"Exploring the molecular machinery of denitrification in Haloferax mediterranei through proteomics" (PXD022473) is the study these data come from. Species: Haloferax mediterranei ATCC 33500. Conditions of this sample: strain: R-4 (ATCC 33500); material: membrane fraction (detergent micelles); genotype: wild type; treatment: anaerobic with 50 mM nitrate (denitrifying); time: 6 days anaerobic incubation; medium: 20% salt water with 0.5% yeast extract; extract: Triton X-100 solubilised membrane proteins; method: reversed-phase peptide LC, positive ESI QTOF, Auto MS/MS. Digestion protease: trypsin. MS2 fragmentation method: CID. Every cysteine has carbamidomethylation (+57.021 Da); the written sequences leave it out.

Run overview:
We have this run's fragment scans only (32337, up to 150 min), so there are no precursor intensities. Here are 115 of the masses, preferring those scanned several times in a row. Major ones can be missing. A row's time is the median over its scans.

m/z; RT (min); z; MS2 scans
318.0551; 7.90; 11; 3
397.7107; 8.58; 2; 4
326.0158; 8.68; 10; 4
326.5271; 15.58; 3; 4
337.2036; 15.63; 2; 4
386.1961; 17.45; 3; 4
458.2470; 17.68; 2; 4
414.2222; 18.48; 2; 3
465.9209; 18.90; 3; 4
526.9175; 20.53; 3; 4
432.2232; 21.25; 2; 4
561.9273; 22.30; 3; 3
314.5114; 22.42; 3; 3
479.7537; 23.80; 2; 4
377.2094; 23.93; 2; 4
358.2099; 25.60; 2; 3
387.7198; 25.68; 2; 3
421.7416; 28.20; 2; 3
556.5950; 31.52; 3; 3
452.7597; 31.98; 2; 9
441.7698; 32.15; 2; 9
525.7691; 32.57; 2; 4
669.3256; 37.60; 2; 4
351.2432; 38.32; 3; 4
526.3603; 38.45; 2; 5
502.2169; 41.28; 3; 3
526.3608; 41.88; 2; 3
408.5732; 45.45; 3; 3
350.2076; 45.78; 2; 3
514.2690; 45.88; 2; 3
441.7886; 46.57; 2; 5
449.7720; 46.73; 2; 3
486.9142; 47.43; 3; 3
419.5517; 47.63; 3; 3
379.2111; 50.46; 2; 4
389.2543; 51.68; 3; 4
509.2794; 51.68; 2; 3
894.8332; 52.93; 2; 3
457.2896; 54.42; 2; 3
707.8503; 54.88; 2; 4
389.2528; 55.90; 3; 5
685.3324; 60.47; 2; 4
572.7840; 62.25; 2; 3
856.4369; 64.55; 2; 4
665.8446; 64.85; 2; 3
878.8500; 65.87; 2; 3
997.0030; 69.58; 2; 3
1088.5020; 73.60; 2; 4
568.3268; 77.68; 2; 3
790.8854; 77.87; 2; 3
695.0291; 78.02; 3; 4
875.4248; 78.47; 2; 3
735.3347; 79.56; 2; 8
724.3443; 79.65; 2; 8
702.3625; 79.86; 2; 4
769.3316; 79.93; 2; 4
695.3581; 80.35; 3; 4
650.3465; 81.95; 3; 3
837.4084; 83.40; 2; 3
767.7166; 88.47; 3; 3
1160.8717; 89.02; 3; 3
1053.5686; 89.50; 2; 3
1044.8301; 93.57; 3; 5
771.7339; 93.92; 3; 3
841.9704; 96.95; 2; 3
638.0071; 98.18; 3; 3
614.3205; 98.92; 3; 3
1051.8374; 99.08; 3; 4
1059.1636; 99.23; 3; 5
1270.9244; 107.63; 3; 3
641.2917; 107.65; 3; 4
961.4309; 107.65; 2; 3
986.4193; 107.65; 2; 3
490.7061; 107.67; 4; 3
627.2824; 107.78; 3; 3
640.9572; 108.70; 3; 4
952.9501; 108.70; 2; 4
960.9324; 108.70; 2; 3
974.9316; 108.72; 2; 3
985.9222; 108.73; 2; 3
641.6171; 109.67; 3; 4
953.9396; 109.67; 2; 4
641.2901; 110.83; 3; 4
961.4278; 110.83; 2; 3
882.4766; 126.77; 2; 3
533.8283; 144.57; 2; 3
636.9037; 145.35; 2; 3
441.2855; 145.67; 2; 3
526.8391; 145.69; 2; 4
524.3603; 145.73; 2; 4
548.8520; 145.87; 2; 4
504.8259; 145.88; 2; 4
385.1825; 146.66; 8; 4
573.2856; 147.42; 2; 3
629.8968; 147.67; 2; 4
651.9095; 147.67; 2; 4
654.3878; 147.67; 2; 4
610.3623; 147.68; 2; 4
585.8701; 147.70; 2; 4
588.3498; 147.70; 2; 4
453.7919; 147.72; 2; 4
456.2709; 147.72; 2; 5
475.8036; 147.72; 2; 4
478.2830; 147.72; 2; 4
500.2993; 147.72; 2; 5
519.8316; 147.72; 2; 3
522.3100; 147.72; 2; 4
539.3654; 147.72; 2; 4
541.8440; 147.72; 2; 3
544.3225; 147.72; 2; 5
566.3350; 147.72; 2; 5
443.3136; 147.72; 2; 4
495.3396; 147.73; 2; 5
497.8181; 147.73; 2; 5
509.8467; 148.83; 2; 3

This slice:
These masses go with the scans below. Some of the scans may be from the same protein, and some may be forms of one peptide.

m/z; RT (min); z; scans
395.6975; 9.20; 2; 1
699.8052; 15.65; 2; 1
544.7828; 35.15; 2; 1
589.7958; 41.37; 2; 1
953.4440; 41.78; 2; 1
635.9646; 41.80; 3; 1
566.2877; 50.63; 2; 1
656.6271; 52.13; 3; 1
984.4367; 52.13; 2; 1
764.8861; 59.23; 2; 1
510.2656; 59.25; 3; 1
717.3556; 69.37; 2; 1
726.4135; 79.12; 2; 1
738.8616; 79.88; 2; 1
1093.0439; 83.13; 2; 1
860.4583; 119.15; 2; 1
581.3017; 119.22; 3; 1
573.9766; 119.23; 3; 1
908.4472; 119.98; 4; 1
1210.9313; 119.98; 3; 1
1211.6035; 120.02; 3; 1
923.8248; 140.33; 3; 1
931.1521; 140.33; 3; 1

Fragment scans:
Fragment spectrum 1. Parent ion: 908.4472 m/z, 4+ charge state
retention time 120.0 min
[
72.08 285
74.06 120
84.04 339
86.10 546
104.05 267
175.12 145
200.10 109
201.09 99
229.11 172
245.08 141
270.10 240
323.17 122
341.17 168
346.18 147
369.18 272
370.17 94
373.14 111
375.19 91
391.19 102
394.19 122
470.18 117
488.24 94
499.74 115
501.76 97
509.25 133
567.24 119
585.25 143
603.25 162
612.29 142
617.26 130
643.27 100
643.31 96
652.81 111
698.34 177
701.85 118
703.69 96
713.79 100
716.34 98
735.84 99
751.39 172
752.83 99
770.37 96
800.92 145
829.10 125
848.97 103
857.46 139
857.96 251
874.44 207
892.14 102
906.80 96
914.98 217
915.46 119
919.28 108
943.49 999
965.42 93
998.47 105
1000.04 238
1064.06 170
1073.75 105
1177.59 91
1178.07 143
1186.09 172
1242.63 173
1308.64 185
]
What each peak is:
175.12: y1 +R
391.19: y3 +TD
874.44: y8
701.85: y13^2+
751.39: y14^2+ +V
800.92: y15^2+ +V
857.46: y16^2+ +L
914.98: y17^2+ +D
943.49: y18^2+ +G
1000.04: y19^2+ +L
1064.06: y20^2+ +Q
1186.09: y22^2+ +DE
1242.63: y23^2+ +L
201.09: b2 +EA
488.24: b5 +SVT
603.25: b6 +D
716.34: b7 +L
643.31: y12-18^2+
1177.59: y22-17^2+
270.10: b3-18
369.18: b4-18
585.25: b6-18
698.34: b7-18
998.47: b10-18
245.08: int. DE
346.18: int. TML
373.14: int. DEQ
72.08: imm V
74.06: imm T
84.04: imm E-18
86.10: imm L/I
104.05: imm M
857.96: y16^2+ M+1
Possible identities:
1) EASVTDLAQTMLDEQLGDLVVVEGDKPVGMVTDR 90%

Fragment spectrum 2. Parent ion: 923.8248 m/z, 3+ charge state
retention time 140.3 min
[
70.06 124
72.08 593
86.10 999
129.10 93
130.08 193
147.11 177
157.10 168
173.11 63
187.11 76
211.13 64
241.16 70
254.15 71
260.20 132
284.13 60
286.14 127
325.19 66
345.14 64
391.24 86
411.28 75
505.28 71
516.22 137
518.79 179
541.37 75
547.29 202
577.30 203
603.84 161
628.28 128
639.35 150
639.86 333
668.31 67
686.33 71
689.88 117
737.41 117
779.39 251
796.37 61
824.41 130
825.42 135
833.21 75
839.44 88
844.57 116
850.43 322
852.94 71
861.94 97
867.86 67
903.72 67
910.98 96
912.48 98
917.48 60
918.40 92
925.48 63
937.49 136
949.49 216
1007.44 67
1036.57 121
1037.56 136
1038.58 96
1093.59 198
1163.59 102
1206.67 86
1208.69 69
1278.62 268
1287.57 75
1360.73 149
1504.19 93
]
What each peak is:
147.11: y1 +K
260.20: y2 +L
391.24: y3 +M
577.30: y5 +GE
779.39: y7 +TT
850.43: y8 +A
949.49: y9 +V
1163.59: y11 +DV
1278.62: y12 +D
1037.56: y21^2+
824.41: b9
937.49: b10 +L
1036.57: b11 +V
1093.59: b12 +G
1206.67: b13 +I
129.10: y1-18
130.08: y1-17
1360.73: b15-18
157.10: int. VG
70.06: imm P
72.08: imm V
86.10: imm L/I
Possible identities:
1) IPVVDDGGALVGIATLDDVVATTGEMLK 98%

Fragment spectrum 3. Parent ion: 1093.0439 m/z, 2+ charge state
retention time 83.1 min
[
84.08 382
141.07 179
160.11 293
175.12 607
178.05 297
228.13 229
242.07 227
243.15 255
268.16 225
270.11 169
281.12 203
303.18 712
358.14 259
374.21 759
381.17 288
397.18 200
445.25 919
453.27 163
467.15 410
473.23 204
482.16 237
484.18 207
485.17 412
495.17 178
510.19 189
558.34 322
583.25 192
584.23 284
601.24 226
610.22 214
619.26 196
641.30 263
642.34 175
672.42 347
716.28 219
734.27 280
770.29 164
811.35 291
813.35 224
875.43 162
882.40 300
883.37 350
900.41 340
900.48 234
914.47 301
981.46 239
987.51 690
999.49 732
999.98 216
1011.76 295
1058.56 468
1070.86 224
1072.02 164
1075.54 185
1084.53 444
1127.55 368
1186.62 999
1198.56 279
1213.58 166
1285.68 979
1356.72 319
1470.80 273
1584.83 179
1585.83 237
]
What each peak is:
175.12: y1 +R
303.18: y2 +Q
374.21: y3 +A
445.25: y4 +A
558.34: y5 +L
900.48: y8 +DNL
987.51: y9 +S
1058.56: y10 +A
1186.62: y11 +Q
1285.68: y12 +V
1356.72: y13 +A
1584.83: y15 +DL
914.47: y18^2+ +SGV
358.14: b4
716.28: b8
900.41: b10 +LA
999.49: b11 +V
1127.55: b12 +Q
1198.56: b13 +A
484.18: b6-18
485.17: b6-17
583.25: b7-18
584.23: b7-17
811.35: b9-18
882.40: b10-18
883.37: b10-17
981.46: b11-18
1084.53: precursor-17^2+
1585.83: y15 M+1
Possible identities:
1) GNADSGVDLAVQASDNLLAAQR 99%

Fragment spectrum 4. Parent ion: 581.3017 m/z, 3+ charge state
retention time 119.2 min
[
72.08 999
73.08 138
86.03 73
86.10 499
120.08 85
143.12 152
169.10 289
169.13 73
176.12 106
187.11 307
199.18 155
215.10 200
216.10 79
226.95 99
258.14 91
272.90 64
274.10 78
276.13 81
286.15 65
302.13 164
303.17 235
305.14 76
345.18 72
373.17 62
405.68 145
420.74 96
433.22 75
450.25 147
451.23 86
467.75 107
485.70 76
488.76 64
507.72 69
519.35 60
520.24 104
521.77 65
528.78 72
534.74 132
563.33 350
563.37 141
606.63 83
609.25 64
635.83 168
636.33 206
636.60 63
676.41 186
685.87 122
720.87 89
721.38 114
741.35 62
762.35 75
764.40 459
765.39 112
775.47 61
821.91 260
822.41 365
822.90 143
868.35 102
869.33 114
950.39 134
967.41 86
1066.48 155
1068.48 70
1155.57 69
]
What each peak is:
450.25: y4
563.33: y5 +L
676.41: y6 +L
635.83: y12^2+
764.40: y15^2+ +SAV
821.91: y16^2+ +D
215.10: b2 +VD
302.13: b3 +S
373.17: b4 +A
967.41: b10
1066.48: b11 +V
433.22: y4-17
187.11: a2
345.18: a4
258.14: int. SAV
274.10: int. DSA
276.13: int. FGA
72.08: imm V
86.10: imm L/I
120.08: imm F
73.08: imm V M+1
636.33: y12^2+ M+1
822.41: y16^2+ M+1
Possible identities:
1) VDSAVVDAMGVLLFGAR + a sodium ion in place of a proton (+21.982 Da) (site open) 90%

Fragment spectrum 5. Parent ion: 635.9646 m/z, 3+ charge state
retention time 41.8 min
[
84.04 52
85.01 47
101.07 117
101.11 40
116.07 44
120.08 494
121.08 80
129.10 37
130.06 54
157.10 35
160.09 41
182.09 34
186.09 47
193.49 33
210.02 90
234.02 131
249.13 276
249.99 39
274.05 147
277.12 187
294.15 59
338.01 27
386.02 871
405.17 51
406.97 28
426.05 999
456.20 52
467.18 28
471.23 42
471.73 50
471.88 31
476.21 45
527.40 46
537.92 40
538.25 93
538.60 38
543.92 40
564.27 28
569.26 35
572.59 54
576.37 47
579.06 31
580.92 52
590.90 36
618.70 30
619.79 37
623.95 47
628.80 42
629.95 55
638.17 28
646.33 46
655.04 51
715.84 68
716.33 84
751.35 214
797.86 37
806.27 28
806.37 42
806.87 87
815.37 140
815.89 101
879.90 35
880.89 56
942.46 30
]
What each peak is:
646.33: y5
471.23: y8^2+ +GTH
564.27: y9^2+ +W
628.80: y10^2+ +E
715.84: y12^2+ +SS
751.35: y13^2+ +A
815.37: y14^2+ +Q
879.90: y15^2+ +E
277.12: b2 +FE
405.17: b3 +Q
476.21: b4 +A
129.10: y1-18
130.06: y2-17^2+
619.79: y10-18^2+
806.37: y14-18^2+
806.87: y14-17^2+
249.13: a2
629.95: precursor-18^3+
84.04: imm E-18
101.07: imm Q
101.11: imm K
120.08: imm F
Possible identities:
1) FEQASSEWGTHEQLEK 90%

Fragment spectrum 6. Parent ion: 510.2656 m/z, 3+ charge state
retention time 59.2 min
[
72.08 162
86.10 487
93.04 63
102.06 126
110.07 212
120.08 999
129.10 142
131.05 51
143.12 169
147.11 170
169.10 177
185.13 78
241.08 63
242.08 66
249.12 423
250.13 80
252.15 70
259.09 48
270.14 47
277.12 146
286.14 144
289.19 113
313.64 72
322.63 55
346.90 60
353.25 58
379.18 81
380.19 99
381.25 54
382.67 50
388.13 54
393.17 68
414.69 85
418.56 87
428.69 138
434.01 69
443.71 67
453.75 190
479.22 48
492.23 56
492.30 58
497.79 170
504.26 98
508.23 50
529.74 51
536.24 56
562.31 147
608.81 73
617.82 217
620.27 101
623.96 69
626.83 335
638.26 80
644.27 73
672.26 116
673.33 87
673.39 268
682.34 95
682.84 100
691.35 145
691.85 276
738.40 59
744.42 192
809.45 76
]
What each peak is:
147.11: y1 +K
289.19: y3 +AA
252.15: y5^2+ +VD
673.39: y7 +GL
744.42: y8 +A
497.79: y10^2+ +HL
562.31: y11^2+ +E
626.83: y12^2+ +E
691.35: y13^2+ +E
277.12: b2 +FE
672.26: b5 +EEH
428.69: b7^2+ +LA
129.10: y1-18
617.82: y12-18^2+
682.34: y13-18^2+
682.84: y13-17^2+
249.12: a2
644.27: a5
504.26: precursor-18^3+
185.13: int. LA
286.14: int. VDA
380.19: int. EHL
72.08: imm V
86.10: imm L/I
102.06: imm E
110.07: imm H
120.08: imm F
Possible identities:
1) FEEEHLAGLVDAAK 90%

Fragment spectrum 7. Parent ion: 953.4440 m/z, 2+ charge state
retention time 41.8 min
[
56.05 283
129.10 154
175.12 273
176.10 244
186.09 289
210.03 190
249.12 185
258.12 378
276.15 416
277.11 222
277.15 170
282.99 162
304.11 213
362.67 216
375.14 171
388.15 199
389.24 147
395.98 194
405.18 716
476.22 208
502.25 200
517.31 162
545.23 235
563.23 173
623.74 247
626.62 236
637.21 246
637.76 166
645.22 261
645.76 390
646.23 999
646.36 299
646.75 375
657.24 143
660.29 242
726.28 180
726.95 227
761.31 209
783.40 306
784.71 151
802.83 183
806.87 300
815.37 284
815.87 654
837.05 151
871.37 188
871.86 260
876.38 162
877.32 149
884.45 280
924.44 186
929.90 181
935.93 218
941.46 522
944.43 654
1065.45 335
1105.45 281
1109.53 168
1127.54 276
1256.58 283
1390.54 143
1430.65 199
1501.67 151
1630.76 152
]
The same neutral mass as scan 5, at another charge and at about the same time. The peaks in common include scan 5's b2, b3, b4 and y14^2+.
What each peak is:
276.15: y2 +EK
389.24: y3 +L
517.31: y4 +Q
783.40: y6 +HE
884.45: y7 +T
941.46: y8 +G
1127.54: y9 +W
1256.58: y10 +E
1430.65: y12 +SS
1501.67: y13 +A
815.37: y14^2+ +Q
277.11: b2 +FE
405.18: b3 +Q
476.22: b4 +A
815.87: b14^2+
129.10: y1-18
924.44: y8-17
1109.53: y9-18
388.15: b3-17
545.23: b5-18
761.31: b7-18
1105.45: b10-18
806.87: b14-18^2+
871.37: b15-18^2+
871.86: b15-17^2+
249.12: a2
944.43: precursor-18^2+
304.11: int. SSE
Possible identities:
1) FEQASSEWGTHEQLEK 90%

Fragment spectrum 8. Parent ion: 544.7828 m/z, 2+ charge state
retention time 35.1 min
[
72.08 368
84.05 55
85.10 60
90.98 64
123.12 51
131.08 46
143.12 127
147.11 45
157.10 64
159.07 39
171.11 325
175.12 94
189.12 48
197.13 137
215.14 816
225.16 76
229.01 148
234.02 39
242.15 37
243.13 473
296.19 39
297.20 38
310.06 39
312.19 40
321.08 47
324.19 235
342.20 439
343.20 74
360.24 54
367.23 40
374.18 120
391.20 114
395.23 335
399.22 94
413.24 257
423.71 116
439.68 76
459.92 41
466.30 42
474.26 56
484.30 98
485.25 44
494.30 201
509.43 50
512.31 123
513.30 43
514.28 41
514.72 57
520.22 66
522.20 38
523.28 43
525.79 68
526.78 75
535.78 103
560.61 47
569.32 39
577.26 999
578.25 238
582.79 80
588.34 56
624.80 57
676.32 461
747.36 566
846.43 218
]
What each peak is:
175.12: y1 +R
391.20: y3 +TD
520.22: y4 +E
577.26: y5 +G
676.32: y6 +V
747.36: y7 +A
374.18: y7^2+
846.43: y8 +V
423.71: y8^2+
243.13: b2 +EL
342.20: b3 +V
413.24: b4 +A
512.31: b5 +V
569.32: b6 +G
324.19: b3-18
395.23: b4-18
494.30: b5-18
215.14: a2
535.78: precursor-18^2+
157.10: int. VG
171.11: int. VA
72.08: imm V
84.05: imm E-18
Possible identities:
1) ELVAVGETDR 99%

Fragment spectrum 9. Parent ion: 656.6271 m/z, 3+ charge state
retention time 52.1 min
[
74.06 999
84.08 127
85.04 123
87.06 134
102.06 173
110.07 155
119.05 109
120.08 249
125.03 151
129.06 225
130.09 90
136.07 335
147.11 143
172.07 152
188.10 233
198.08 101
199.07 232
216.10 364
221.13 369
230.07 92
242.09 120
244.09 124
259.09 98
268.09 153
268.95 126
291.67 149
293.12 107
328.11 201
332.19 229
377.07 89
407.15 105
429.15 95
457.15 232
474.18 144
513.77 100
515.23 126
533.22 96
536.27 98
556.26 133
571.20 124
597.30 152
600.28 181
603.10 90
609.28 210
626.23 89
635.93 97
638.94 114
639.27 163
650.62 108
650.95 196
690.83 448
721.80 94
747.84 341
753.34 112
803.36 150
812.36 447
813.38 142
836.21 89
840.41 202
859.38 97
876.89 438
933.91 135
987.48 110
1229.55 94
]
What each peak is:
147.11: y1 +K
74.06: y1^2+
332.19: y4 +GGA
291.67: y6^2+ +HL
840.41: y8 +EE
987.48: y9 +F
609.28: y11^2+ +ET
690.83: y12^2+ +Y
747.84: y13^2+ +N
812.36: y14^2+ +E
876.89: y15^2+ +E
933.91: y16^2+ +N
216.10: b2 +TN
474.18: b4 +EE
130.09: y1-17
600.28: y11-18^2+
803.36: y14-18^2+
198.08: b2-18
199.07: b2-17
328.11: b3-17
457.15: b4-17
571.20: b5-17
188.10: a2
650.62: precursor-18^3+
650.95: precursor-17^3+
129.06: int. GA
244.09: int. NE
407.15: int. ENY
84.08: imm K-17
102.06: imm E
110.07: imm H
120.08: imm F
136.07: imm Y
Possible identities:
1) TNEENYETFEEHLGGAK 99%

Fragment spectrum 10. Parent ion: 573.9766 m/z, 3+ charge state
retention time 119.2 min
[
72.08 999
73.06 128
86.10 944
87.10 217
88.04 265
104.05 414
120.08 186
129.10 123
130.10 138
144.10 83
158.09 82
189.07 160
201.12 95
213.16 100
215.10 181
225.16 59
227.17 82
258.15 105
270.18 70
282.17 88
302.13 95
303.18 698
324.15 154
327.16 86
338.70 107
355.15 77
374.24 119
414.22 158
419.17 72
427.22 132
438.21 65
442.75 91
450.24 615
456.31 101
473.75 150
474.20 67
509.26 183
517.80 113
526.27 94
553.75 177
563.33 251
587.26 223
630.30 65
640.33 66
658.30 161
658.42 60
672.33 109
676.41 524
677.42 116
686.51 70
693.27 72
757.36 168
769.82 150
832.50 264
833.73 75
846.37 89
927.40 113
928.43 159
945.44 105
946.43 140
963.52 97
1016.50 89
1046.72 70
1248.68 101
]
Compared with scan 4, the neutral mass is about 21.98 Da lighter. Shared peaks include scan 4's b2, b3, y4, y5 and y6. Shifted by that mass: scan 4's b10 to 945.44.
What each peak is:
303.18: y3 +GAR
450.24: y4 +F
563.33: y5 +L
282.17: y5^2+
676.41: y6 +L
832.50: y8 +GV
963.52: y9 +M
517.80: y10^2+ +A
1248.68: y12 +VD
215.10: b2 +VD
302.13: b3 +S
757.36: b8
945.44: b10 +MG
158.09: y1-17
473.75: y9-17^2+
355.15: b4-18
927.40: b10-18
189.07: int. MG
270.18: int. AVV
72.08: imm V
86.10: imm L/I
88.04: imm D
104.05: imm M
120.08: imm F
87.10: imm L/I M+1
Possible identities:
1) VDSAVVDAMGVLLFGAR 99%

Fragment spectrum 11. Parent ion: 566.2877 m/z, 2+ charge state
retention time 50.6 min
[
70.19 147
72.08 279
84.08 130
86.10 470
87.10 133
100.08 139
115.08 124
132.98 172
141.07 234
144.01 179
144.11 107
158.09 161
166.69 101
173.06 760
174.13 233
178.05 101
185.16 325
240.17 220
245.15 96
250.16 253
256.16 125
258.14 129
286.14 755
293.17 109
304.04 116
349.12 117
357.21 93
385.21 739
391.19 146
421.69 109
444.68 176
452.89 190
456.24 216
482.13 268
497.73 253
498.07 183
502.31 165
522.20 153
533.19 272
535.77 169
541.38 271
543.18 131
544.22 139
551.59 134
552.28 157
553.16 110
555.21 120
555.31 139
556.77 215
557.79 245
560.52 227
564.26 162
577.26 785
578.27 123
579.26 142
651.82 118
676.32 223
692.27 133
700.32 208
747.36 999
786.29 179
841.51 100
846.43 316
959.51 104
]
Against scan 8, this peptide measures about 43.01 Da heavier. The peaks in common include scan 8's y3, y5, y6, y7 and y8. Shifted by that mass: scan 8's b2 to 286.14, b3 to 385.21, b4 to 456.24, b5 to 555.31.
What each peak is:
391.19: y3 +TDR
577.26: y5 +GE
676.32: y6 +V
747.36: y7 +A
846.43: y8 +V
959.51: y9 +L
173.06: b1 +[Carbamyl]-E
286.14: b2 +L
385.21: b3 +V
456.24: b4 +A
555.31: b5 +V
158.09: y1-17
258.14: a2
357.21: a3
72.08: imm V
86.10: imm L/I
Possible identities:
1) [Carbamyl]-ELVAVGETDR 90%

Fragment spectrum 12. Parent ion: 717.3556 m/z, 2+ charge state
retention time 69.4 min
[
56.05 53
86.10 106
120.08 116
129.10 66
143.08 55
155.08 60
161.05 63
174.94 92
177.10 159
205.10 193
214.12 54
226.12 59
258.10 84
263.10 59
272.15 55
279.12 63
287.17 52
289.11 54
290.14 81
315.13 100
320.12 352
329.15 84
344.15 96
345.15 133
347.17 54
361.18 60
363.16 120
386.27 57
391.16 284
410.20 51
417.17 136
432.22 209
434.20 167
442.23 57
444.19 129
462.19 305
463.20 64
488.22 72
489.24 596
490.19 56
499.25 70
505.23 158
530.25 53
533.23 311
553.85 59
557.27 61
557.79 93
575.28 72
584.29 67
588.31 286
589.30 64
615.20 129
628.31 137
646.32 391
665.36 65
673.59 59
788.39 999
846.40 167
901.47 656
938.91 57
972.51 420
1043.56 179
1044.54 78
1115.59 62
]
What each peak is:
361.18: y3 +ADR
432.22: y4 +A
489.24: y5 +G
588.31: y6 +V
788.39: y8 +AE
901.47: y9 +L
972.51: y10 +A
1043.56: y11 +A
557.79: y12^2+ +A
205.10: b2 +GF
320.12: b3 +D
391.16: b4 +A
462.19: b5 +A
533.23: b6 +A
646.32: b7 +L
846.40: b9 +AE
344.15: y3-17
442.23: y9-18^2+
444.19: b5-18
628.31: b7-18
177.10: a2
363.16: a4
434.20: a5
505.23: a6
143.08: int. AA
214.12: int. AAA
263.10: int. FD
315.13: int. GAAD
86.10: imm L/I
120.08: imm F
Possible identities:
1) GFDAAALAEVGAADR 99%

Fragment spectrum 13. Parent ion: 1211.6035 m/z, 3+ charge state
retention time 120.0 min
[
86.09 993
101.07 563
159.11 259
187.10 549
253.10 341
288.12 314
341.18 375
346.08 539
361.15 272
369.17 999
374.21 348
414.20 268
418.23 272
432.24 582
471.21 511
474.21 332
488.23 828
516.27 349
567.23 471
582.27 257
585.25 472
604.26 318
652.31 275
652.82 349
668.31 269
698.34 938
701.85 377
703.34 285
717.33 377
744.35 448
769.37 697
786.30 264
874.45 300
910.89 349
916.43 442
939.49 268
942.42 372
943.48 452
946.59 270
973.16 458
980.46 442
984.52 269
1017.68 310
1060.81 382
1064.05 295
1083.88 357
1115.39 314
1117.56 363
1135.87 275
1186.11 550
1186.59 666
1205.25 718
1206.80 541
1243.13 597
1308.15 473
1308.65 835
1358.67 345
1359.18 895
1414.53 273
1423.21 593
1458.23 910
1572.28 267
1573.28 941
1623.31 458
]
What each peak is:
874.45: y8
1117.56: y10 +DK
652.31: y12^2+ +EG
701.85: y13^2+ +V
943.48: y18^2+
1064.05: y20^2+ +QL
1186.11: y22^2+ +DE
1308.15: y24^2+ +ML
1358.67: y25^2+ +T
1458.23: y27^2+ +AQ
1572.28: y29^2+ +DL
288.12: b3 +EAS
488.23: b5 +VT
984.52: y9-18
369.17: b4-18
585.25: b6-18
698.34: b7-18
769.37: b8-18
1205.25: precursor-17^3+
341.18: int. DKP
361.15: int. QTM
414.20: int. QLGD
86.09: imm L/I
101.07: imm Q
1308.65: y24^2+ M+1
1359.18: y25^2+ M+1
Possible identities:
1) EASVTDLAQTMLDEQLGDLVVVEGDKPVGMVTDR as its M+2 isotope 90%

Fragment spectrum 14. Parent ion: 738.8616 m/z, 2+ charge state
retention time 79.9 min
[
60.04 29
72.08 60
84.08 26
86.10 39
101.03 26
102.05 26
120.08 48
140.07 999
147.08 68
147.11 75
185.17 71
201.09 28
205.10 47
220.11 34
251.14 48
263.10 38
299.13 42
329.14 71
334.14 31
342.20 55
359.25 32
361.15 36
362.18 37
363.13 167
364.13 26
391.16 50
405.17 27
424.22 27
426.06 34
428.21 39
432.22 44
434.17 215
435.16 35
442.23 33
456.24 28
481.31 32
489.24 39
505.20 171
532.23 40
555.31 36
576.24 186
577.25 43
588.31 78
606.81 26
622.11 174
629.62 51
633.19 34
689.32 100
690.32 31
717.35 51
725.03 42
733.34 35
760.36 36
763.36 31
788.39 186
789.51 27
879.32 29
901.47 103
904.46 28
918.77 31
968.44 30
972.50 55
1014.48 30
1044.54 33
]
Against scan 12, the neutral mass is about 43.01 Da heavier. The peaks in common include scan 12's y4, y5, y6, y8, y9 and y10. Moved by the same mass: that scan's b3 to 363.13, b4 to 434.17, b5 to 505.20, b6 to 576.24, b7 to 689.32.
What each peak is:
432.22: y4
489.24: y5 +G
588.31: y6 +V
717.35: y7 +E
788.39: y8 +A
901.47: y9 +L
972.50: y10 +A
101.03: b1 +[Carbamyl]-G
363.13: b3 +FD
434.17: b4 +A
505.20: b5 +A
576.24: b6 +A
689.32: b7 +L
760.36: b8 +A
442.23: y9-18^2+
220.11: a2
334.14: int. FDA
72.08: imm V
86.10: imm L/I
120.08: imm F
Possible identities:
1) [Carbamyl]-GFDAAALAEVGAADR 90%

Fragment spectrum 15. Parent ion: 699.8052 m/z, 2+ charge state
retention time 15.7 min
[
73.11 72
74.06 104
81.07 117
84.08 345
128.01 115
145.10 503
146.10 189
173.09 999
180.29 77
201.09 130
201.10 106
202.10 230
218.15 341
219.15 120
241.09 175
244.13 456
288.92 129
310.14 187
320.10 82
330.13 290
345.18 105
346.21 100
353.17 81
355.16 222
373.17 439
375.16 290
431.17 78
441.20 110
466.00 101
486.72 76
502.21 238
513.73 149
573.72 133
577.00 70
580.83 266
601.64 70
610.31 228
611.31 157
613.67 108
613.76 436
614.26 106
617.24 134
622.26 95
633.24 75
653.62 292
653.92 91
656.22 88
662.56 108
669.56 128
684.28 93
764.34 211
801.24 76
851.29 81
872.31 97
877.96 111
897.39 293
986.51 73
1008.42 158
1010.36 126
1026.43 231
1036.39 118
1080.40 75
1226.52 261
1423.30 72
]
What each peak is:
218.15: y2 +AK
346.21: y4 +GA
610.31: y6 +TY
897.39: y9 +DGD
1026.43: y10 +E
513.73: y10^2+
1226.52: y12 +AE
613.76: y12^2+
173.09: b2 +TA
244.13: b3 +A
373.17: b4 +E
502.21: b5 +E
617.24: b6 +D
764.34: y8-18
1008.42: y10-18
355.16: b4-18
872.31: b9-18
74.06: a1
145.10: a2
345.18: a4
201.09: int. AE
330.13: int. AEE
84.08: imm K-17
Possible identities:
1) TAAEEDGDTYGAAK 99%

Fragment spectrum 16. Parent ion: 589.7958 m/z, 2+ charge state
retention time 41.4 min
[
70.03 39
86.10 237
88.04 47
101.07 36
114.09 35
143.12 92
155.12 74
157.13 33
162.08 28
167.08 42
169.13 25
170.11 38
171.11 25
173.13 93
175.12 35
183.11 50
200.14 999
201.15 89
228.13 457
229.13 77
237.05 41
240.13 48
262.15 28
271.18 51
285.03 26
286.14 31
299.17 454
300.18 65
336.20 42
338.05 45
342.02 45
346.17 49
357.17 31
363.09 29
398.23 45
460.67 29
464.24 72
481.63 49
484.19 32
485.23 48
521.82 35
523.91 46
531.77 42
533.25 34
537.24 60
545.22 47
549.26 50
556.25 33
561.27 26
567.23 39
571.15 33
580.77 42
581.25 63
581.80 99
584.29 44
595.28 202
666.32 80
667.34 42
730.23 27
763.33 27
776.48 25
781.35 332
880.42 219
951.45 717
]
What each peak is:
175.12: y1 +R
262.15: y2 +S
464.24: y4 +TT
595.28: y5 +M
666.32: y6 +A
781.35: y7 +D
880.42: y8 +V
951.45: y9 +A
228.13: b2 +NI
299.17: b3 +A
398.23: b4 +V
346.17: y3-17
763.33: y7-18
200.14: a2
271.18: a3
286.14: int. AVD
357.17: int. AVDA
86.10: imm L/I
88.04: imm D
Possible identities:
1) NIAVDAMTTSR 99%

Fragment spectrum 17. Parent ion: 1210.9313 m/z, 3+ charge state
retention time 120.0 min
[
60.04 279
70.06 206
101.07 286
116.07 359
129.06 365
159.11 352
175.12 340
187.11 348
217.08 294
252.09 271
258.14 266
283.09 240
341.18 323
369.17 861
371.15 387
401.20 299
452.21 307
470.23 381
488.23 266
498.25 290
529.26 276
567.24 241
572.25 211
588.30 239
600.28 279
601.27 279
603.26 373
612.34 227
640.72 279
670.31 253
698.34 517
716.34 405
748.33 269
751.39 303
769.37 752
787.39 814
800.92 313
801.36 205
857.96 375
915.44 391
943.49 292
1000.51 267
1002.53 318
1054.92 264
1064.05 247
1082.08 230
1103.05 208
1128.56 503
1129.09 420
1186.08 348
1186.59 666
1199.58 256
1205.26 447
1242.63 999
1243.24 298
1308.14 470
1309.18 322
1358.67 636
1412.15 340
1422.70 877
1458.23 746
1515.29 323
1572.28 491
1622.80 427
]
Same neutral mass as scan 1, in a different charge state and at about the same time. Shared peaks include scan 1's b7, y1, y14^2+, y15^2+, y18^2+, y20^2+, y22^2+ and y23^2+.
What each peak is:
175.12: y1 +R
1002.53: y9
751.39: y14^2+
800.92: y15^2+ +V
943.49: y18^2+ +GDL
1064.05: y20^2+ +QL
1128.56: y21^2+ +E
1186.08: y22^2+ +D
1242.63: y23^2+ +L
1308.14: y24^2+ +M
1358.67: y25^2+ +T
1422.70: y26^2+ +Q
1458.23: y27^2+ +A
1572.28: y29^2+ +DL
1622.80: y30^2+ +T
488.23: b5
603.26: b6 +D
716.34: b7 +L
787.39: b8 +A
915.44: b9 +Q
369.17: b4-18
470.23: b5-18
698.34: b7-18
769.37: b8-18
1205.26: precursor-17^3+
159.11: int. SV-28
187.11: int. SV
341.18: int. DKP
401.20: int. TDLA
60.04: imm S
70.06: imm P
101.07: imm Q
1186.59: y22^2+ M+1
Possible identities:
1) EASVTDLAQTMLDEQLGDLVVVEGDKPVGMVTDR 90%

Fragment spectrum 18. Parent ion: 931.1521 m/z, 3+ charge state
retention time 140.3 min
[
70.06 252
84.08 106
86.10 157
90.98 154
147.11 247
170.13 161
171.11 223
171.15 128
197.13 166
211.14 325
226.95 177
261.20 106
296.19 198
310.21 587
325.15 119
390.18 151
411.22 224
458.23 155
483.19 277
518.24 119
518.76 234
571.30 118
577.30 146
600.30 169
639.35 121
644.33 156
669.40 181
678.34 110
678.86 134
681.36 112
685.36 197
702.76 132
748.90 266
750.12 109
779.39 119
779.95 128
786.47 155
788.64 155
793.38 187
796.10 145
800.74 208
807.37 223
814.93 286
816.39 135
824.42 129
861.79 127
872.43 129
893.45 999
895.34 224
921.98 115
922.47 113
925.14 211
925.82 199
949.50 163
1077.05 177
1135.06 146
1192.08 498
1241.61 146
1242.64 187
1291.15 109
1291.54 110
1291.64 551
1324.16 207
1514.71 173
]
What each peak is:
147.11: y1 +K
577.30: y5
678.34: y6 +T
779.39: y7 +T
949.50: y9 +VA
1514.71: y14
793.38: y15^2+ +A
1077.05: y22^2+
1192.08: y24^2+ +DD
1241.61: y25^2+ +V
1291.15: y26^2+ +V
893.45: y27^3+ +P
211.14: b2 +IP
310.21: b3 +V
824.42: b9
925.14: precursor-18^3+
70.06: imm P
84.08: imm K-17
86.10: imm L/I
Possible identities:
1) IPVVDDGGALVGIATLDDVVATTGEMLK with a sodium ion in place of a proton (+21.982 Da); the site is not settled 40%
2) something unlisted 60%

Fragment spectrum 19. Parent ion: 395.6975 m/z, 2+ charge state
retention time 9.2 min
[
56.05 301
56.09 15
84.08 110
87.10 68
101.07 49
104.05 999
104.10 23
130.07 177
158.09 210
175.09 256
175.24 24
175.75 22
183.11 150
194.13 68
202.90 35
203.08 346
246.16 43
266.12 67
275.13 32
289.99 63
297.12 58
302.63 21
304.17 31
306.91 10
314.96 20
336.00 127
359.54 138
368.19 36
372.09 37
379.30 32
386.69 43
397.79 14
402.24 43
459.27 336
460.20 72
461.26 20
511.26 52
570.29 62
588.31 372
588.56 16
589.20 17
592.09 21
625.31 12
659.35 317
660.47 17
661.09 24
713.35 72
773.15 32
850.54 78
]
What each peak is:
402.24: y3 +QVR
459.27: y4 +G
588.31: y5 +E
659.35: y6 +A
203.08: b2 +MA
570.29: y5-18
175.09: a2
386.69: precursor-18^2+
104.05: imm M
Possible identities:
1) MAEGQVR 98%

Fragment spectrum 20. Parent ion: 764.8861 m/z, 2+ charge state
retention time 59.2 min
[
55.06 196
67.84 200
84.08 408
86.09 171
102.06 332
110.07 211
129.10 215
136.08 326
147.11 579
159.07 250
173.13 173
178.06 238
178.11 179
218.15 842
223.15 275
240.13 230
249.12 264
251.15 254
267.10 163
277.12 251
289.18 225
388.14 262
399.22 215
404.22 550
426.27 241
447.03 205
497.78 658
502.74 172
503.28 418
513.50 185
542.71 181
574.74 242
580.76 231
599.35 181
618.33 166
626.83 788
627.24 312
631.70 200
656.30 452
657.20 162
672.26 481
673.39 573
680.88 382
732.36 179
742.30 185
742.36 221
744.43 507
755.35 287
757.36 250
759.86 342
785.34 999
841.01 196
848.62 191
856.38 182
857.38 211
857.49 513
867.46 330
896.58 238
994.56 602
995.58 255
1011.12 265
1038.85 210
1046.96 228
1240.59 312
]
Same neutral mass as scan 6, in a different charge state and at about the same time. The peaks in common include that scan's b2, b5, y1, y3, y7, y8, y10^2+ and y12^2+.
What each peak is:
147.11: y1 +K
218.15: y2 +A
289.18: y3 +A
404.22: y4 +D
503.28: y5 +V
673.39: y7 +GL
744.43: y8 +A
994.56: y10 +HL
497.78: y10^2+
626.83: y12^2+ +EE
277.12: b2 +FE
672.26: b5 +EEH
785.34: b6 +L
856.38: b7 +A
1240.59: b11
129.10: y1-18
249.12: a2
223.15: int. HL-28
251.15: int. HL
84.08: imm K-17
86.09: imm L/I
110.07: imm H
Possible identities:
1) FEEEHLAGLVDAAK 99%

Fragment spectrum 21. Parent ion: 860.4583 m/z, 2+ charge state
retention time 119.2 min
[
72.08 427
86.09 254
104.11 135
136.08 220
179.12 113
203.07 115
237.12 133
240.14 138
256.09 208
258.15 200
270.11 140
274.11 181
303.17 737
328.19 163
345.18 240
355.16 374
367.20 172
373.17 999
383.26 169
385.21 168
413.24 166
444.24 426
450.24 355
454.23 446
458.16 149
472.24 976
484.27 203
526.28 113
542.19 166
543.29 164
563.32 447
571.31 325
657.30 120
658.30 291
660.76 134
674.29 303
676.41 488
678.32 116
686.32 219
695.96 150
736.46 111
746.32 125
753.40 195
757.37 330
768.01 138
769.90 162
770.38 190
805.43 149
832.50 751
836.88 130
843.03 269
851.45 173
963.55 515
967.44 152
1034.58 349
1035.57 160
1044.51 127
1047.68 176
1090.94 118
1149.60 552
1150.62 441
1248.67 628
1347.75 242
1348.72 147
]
Same neutral mass as scan 10, at another charge and at about the same time. Recurring here: that scan's b8, y3, y4, y5, y6, y8 and y12.
What each peak is:
303.17: y3 +GAR
450.24: y4 +F
563.32: y5 +L
676.41: y6 +L
832.50: y8 +GV
963.55: y9 +M
1034.58: y10 +A
1149.60: y11 +D
1248.67: y12 +V
1347.75: y13 +V
753.40: y15^2+ +SA
373.17: b4
472.24: b5 +V
571.31: b6 +V
757.37: b8 +DA
1044.51: b11 +MGV
355.16: b4-18
454.23: b5-18
345.18: a4
444.24: a5
851.45: precursor-18^2+
258.15: int. SAV
383.26: int. GVLL
385.21: int. AVVD
72.08: imm V
86.09: imm L/I
Possible identities:
1) VDSAVVDAMGVLLFGAR 99%

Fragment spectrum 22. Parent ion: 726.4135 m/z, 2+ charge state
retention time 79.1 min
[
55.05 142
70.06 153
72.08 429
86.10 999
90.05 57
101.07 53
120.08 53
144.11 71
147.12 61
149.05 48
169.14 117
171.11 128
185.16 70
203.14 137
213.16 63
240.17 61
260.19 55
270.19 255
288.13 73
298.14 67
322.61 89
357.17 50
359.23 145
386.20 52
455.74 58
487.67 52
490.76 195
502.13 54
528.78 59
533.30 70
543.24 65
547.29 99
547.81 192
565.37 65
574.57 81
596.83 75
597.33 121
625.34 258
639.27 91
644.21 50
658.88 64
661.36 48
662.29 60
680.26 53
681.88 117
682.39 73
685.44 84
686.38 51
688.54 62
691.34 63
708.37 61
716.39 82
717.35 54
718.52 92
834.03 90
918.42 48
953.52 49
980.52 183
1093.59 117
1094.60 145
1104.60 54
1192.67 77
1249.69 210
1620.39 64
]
What each peak is:
90.05: y1 +A
203.14: y2 +I
359.23: y4 +VG
270.19: b2 +RI
565.37: b5 +PVV
980.52: b10
490.76: b10^2+
1093.59: b11 +L
547.29: b11^2+
1192.67: b12 +V
596.83: b12^2+
1249.69: b13 +G
625.34: b13^2+
681.88: b14^2+ +I
171.11: int. GI
70.06: imm P
72.08: imm V
86.10: imm L/I
1094.60: b11 M+1
Possible identities:
1) RIPVVDDGGALVGIA 99%

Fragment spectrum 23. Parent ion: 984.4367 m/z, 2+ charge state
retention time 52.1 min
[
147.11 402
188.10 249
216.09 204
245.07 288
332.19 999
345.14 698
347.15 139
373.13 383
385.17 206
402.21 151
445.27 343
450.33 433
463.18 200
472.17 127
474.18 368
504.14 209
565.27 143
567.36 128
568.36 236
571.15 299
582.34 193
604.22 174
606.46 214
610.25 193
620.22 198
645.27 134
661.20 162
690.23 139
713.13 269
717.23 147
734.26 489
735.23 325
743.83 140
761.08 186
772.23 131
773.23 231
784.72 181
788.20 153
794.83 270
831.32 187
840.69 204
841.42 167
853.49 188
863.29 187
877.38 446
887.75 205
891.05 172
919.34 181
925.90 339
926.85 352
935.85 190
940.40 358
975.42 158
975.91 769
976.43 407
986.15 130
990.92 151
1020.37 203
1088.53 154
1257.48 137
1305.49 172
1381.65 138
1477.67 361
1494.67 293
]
The same neutral mass as scan 9, at another charge and at about the same time. Shared peaks include scan 9's b2, b4, y1 and y4.
What each peak is:
147.11: y1 +K
332.19: y4 +GGA
445.27: y5 +L
582.34: y6 +H
1088.53: y10
1494.67: y13 +NYE
216.09: b2 +TN
345.14: b3 +E
474.18: b4 +E
1257.48: b10
1477.67: y13-17
734.26: b6-17
863.29: b7-17
188.10: a2
975.42: precursor-18^2+
975.91: precursor-17^2+
373.13: int. NEE
Possible identities:
1) TNEENYETFEEHLGGAK 99%

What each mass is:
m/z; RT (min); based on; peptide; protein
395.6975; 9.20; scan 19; MAEGQVR; CBS domain-containing protein (I3RA03)
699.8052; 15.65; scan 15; TAAEEDGDTYGAAK; hcpG
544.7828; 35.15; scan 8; ELVAVGETDR; hcpG
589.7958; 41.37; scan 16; NIAVDAMTTSR; CBS domain-containing protein (I3RA03)
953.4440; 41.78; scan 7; FEQASSEWGTHEQLEK; hcpG
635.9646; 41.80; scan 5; FEQASSEWGTHEQLEK; hcpG
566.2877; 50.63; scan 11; [Carbamyl]-ELVAVGETDR; hcpG
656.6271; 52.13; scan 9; TNEENYETFEEHLGGAK; hcpG
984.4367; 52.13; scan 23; TNEENYETFEEHLGGAK; hcpG
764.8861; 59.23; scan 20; FEEEHLAGLVDAAK; hcpG
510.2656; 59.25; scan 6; FEEEHLAGLVDAAK; hcpG
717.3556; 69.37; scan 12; GFDAAALAEVGAADR; hcpG
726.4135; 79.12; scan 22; RIPVVDDGGALVGIA; CBS domain-containing protein (I3RA03)
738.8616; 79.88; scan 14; [Carbamyl]-GFDAAALAEVGAADR; hcpG
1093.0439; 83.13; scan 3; GNADSGVDLAVQASDNLLAAQR; hcpG
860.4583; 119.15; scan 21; VDSAVVDAMGVLLFGAR; hcpG
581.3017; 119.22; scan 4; VDSAVVDAMGVLLFGAR with a sodium ion in place of a proton (+21.982 Da); the site is not settled; hcpG
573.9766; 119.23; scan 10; VDSAVVDAMGVLLFGAR; hcpG
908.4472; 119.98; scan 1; EASVTDLAQTMLDEQLGDLVVVEGDKPVGMVTDR; CBS domain-containing protein (I3RA03)
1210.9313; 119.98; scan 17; EASVTDLAQTMLDEQLGDLVVVEGDKPVGMVTDR; CBS domain-containing protein (I3RA03)
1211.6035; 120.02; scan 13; EASVTDLAQTMLDEQLGDLVVVEGDKPVGMVTDR as its M+2 isotope; CBS domain-containing protein (I3RA03)
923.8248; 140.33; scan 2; IPVVDDGGALVGIATLDDVVATTGEMLK; CBS domain-containing protein (I3RA03)
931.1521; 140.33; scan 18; IPVVDDGGALVGIATLDDVVATTGEMLK, carrying a sodium ion in place of a proton (+21.982 Da) at an undetermined site (only a guess); CBS domain-containing protein (I3RA03), if the peptide is right

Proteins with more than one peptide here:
- Scans 1, 2, 13, 16, 17, 19 and 22: 5 peptides of CBS domain-containing protein (HFX_5231, I3RA03). These scans cover residues 5-49 and 90-125 of its 142 residues. Scan 18 may belong here too.
- Scans 3, 4, 5, 6, 7, 8, 9, 10, 11, 12, 14, 15, 20, 21 and 23: 8 peptides of Cytochrome Fbr (hcpG, I3R3Y9). These scans cover residues 97-129, 135-156, 159-175, 409-418, 452-465, 508-522 and 565-578 of its 818 residues.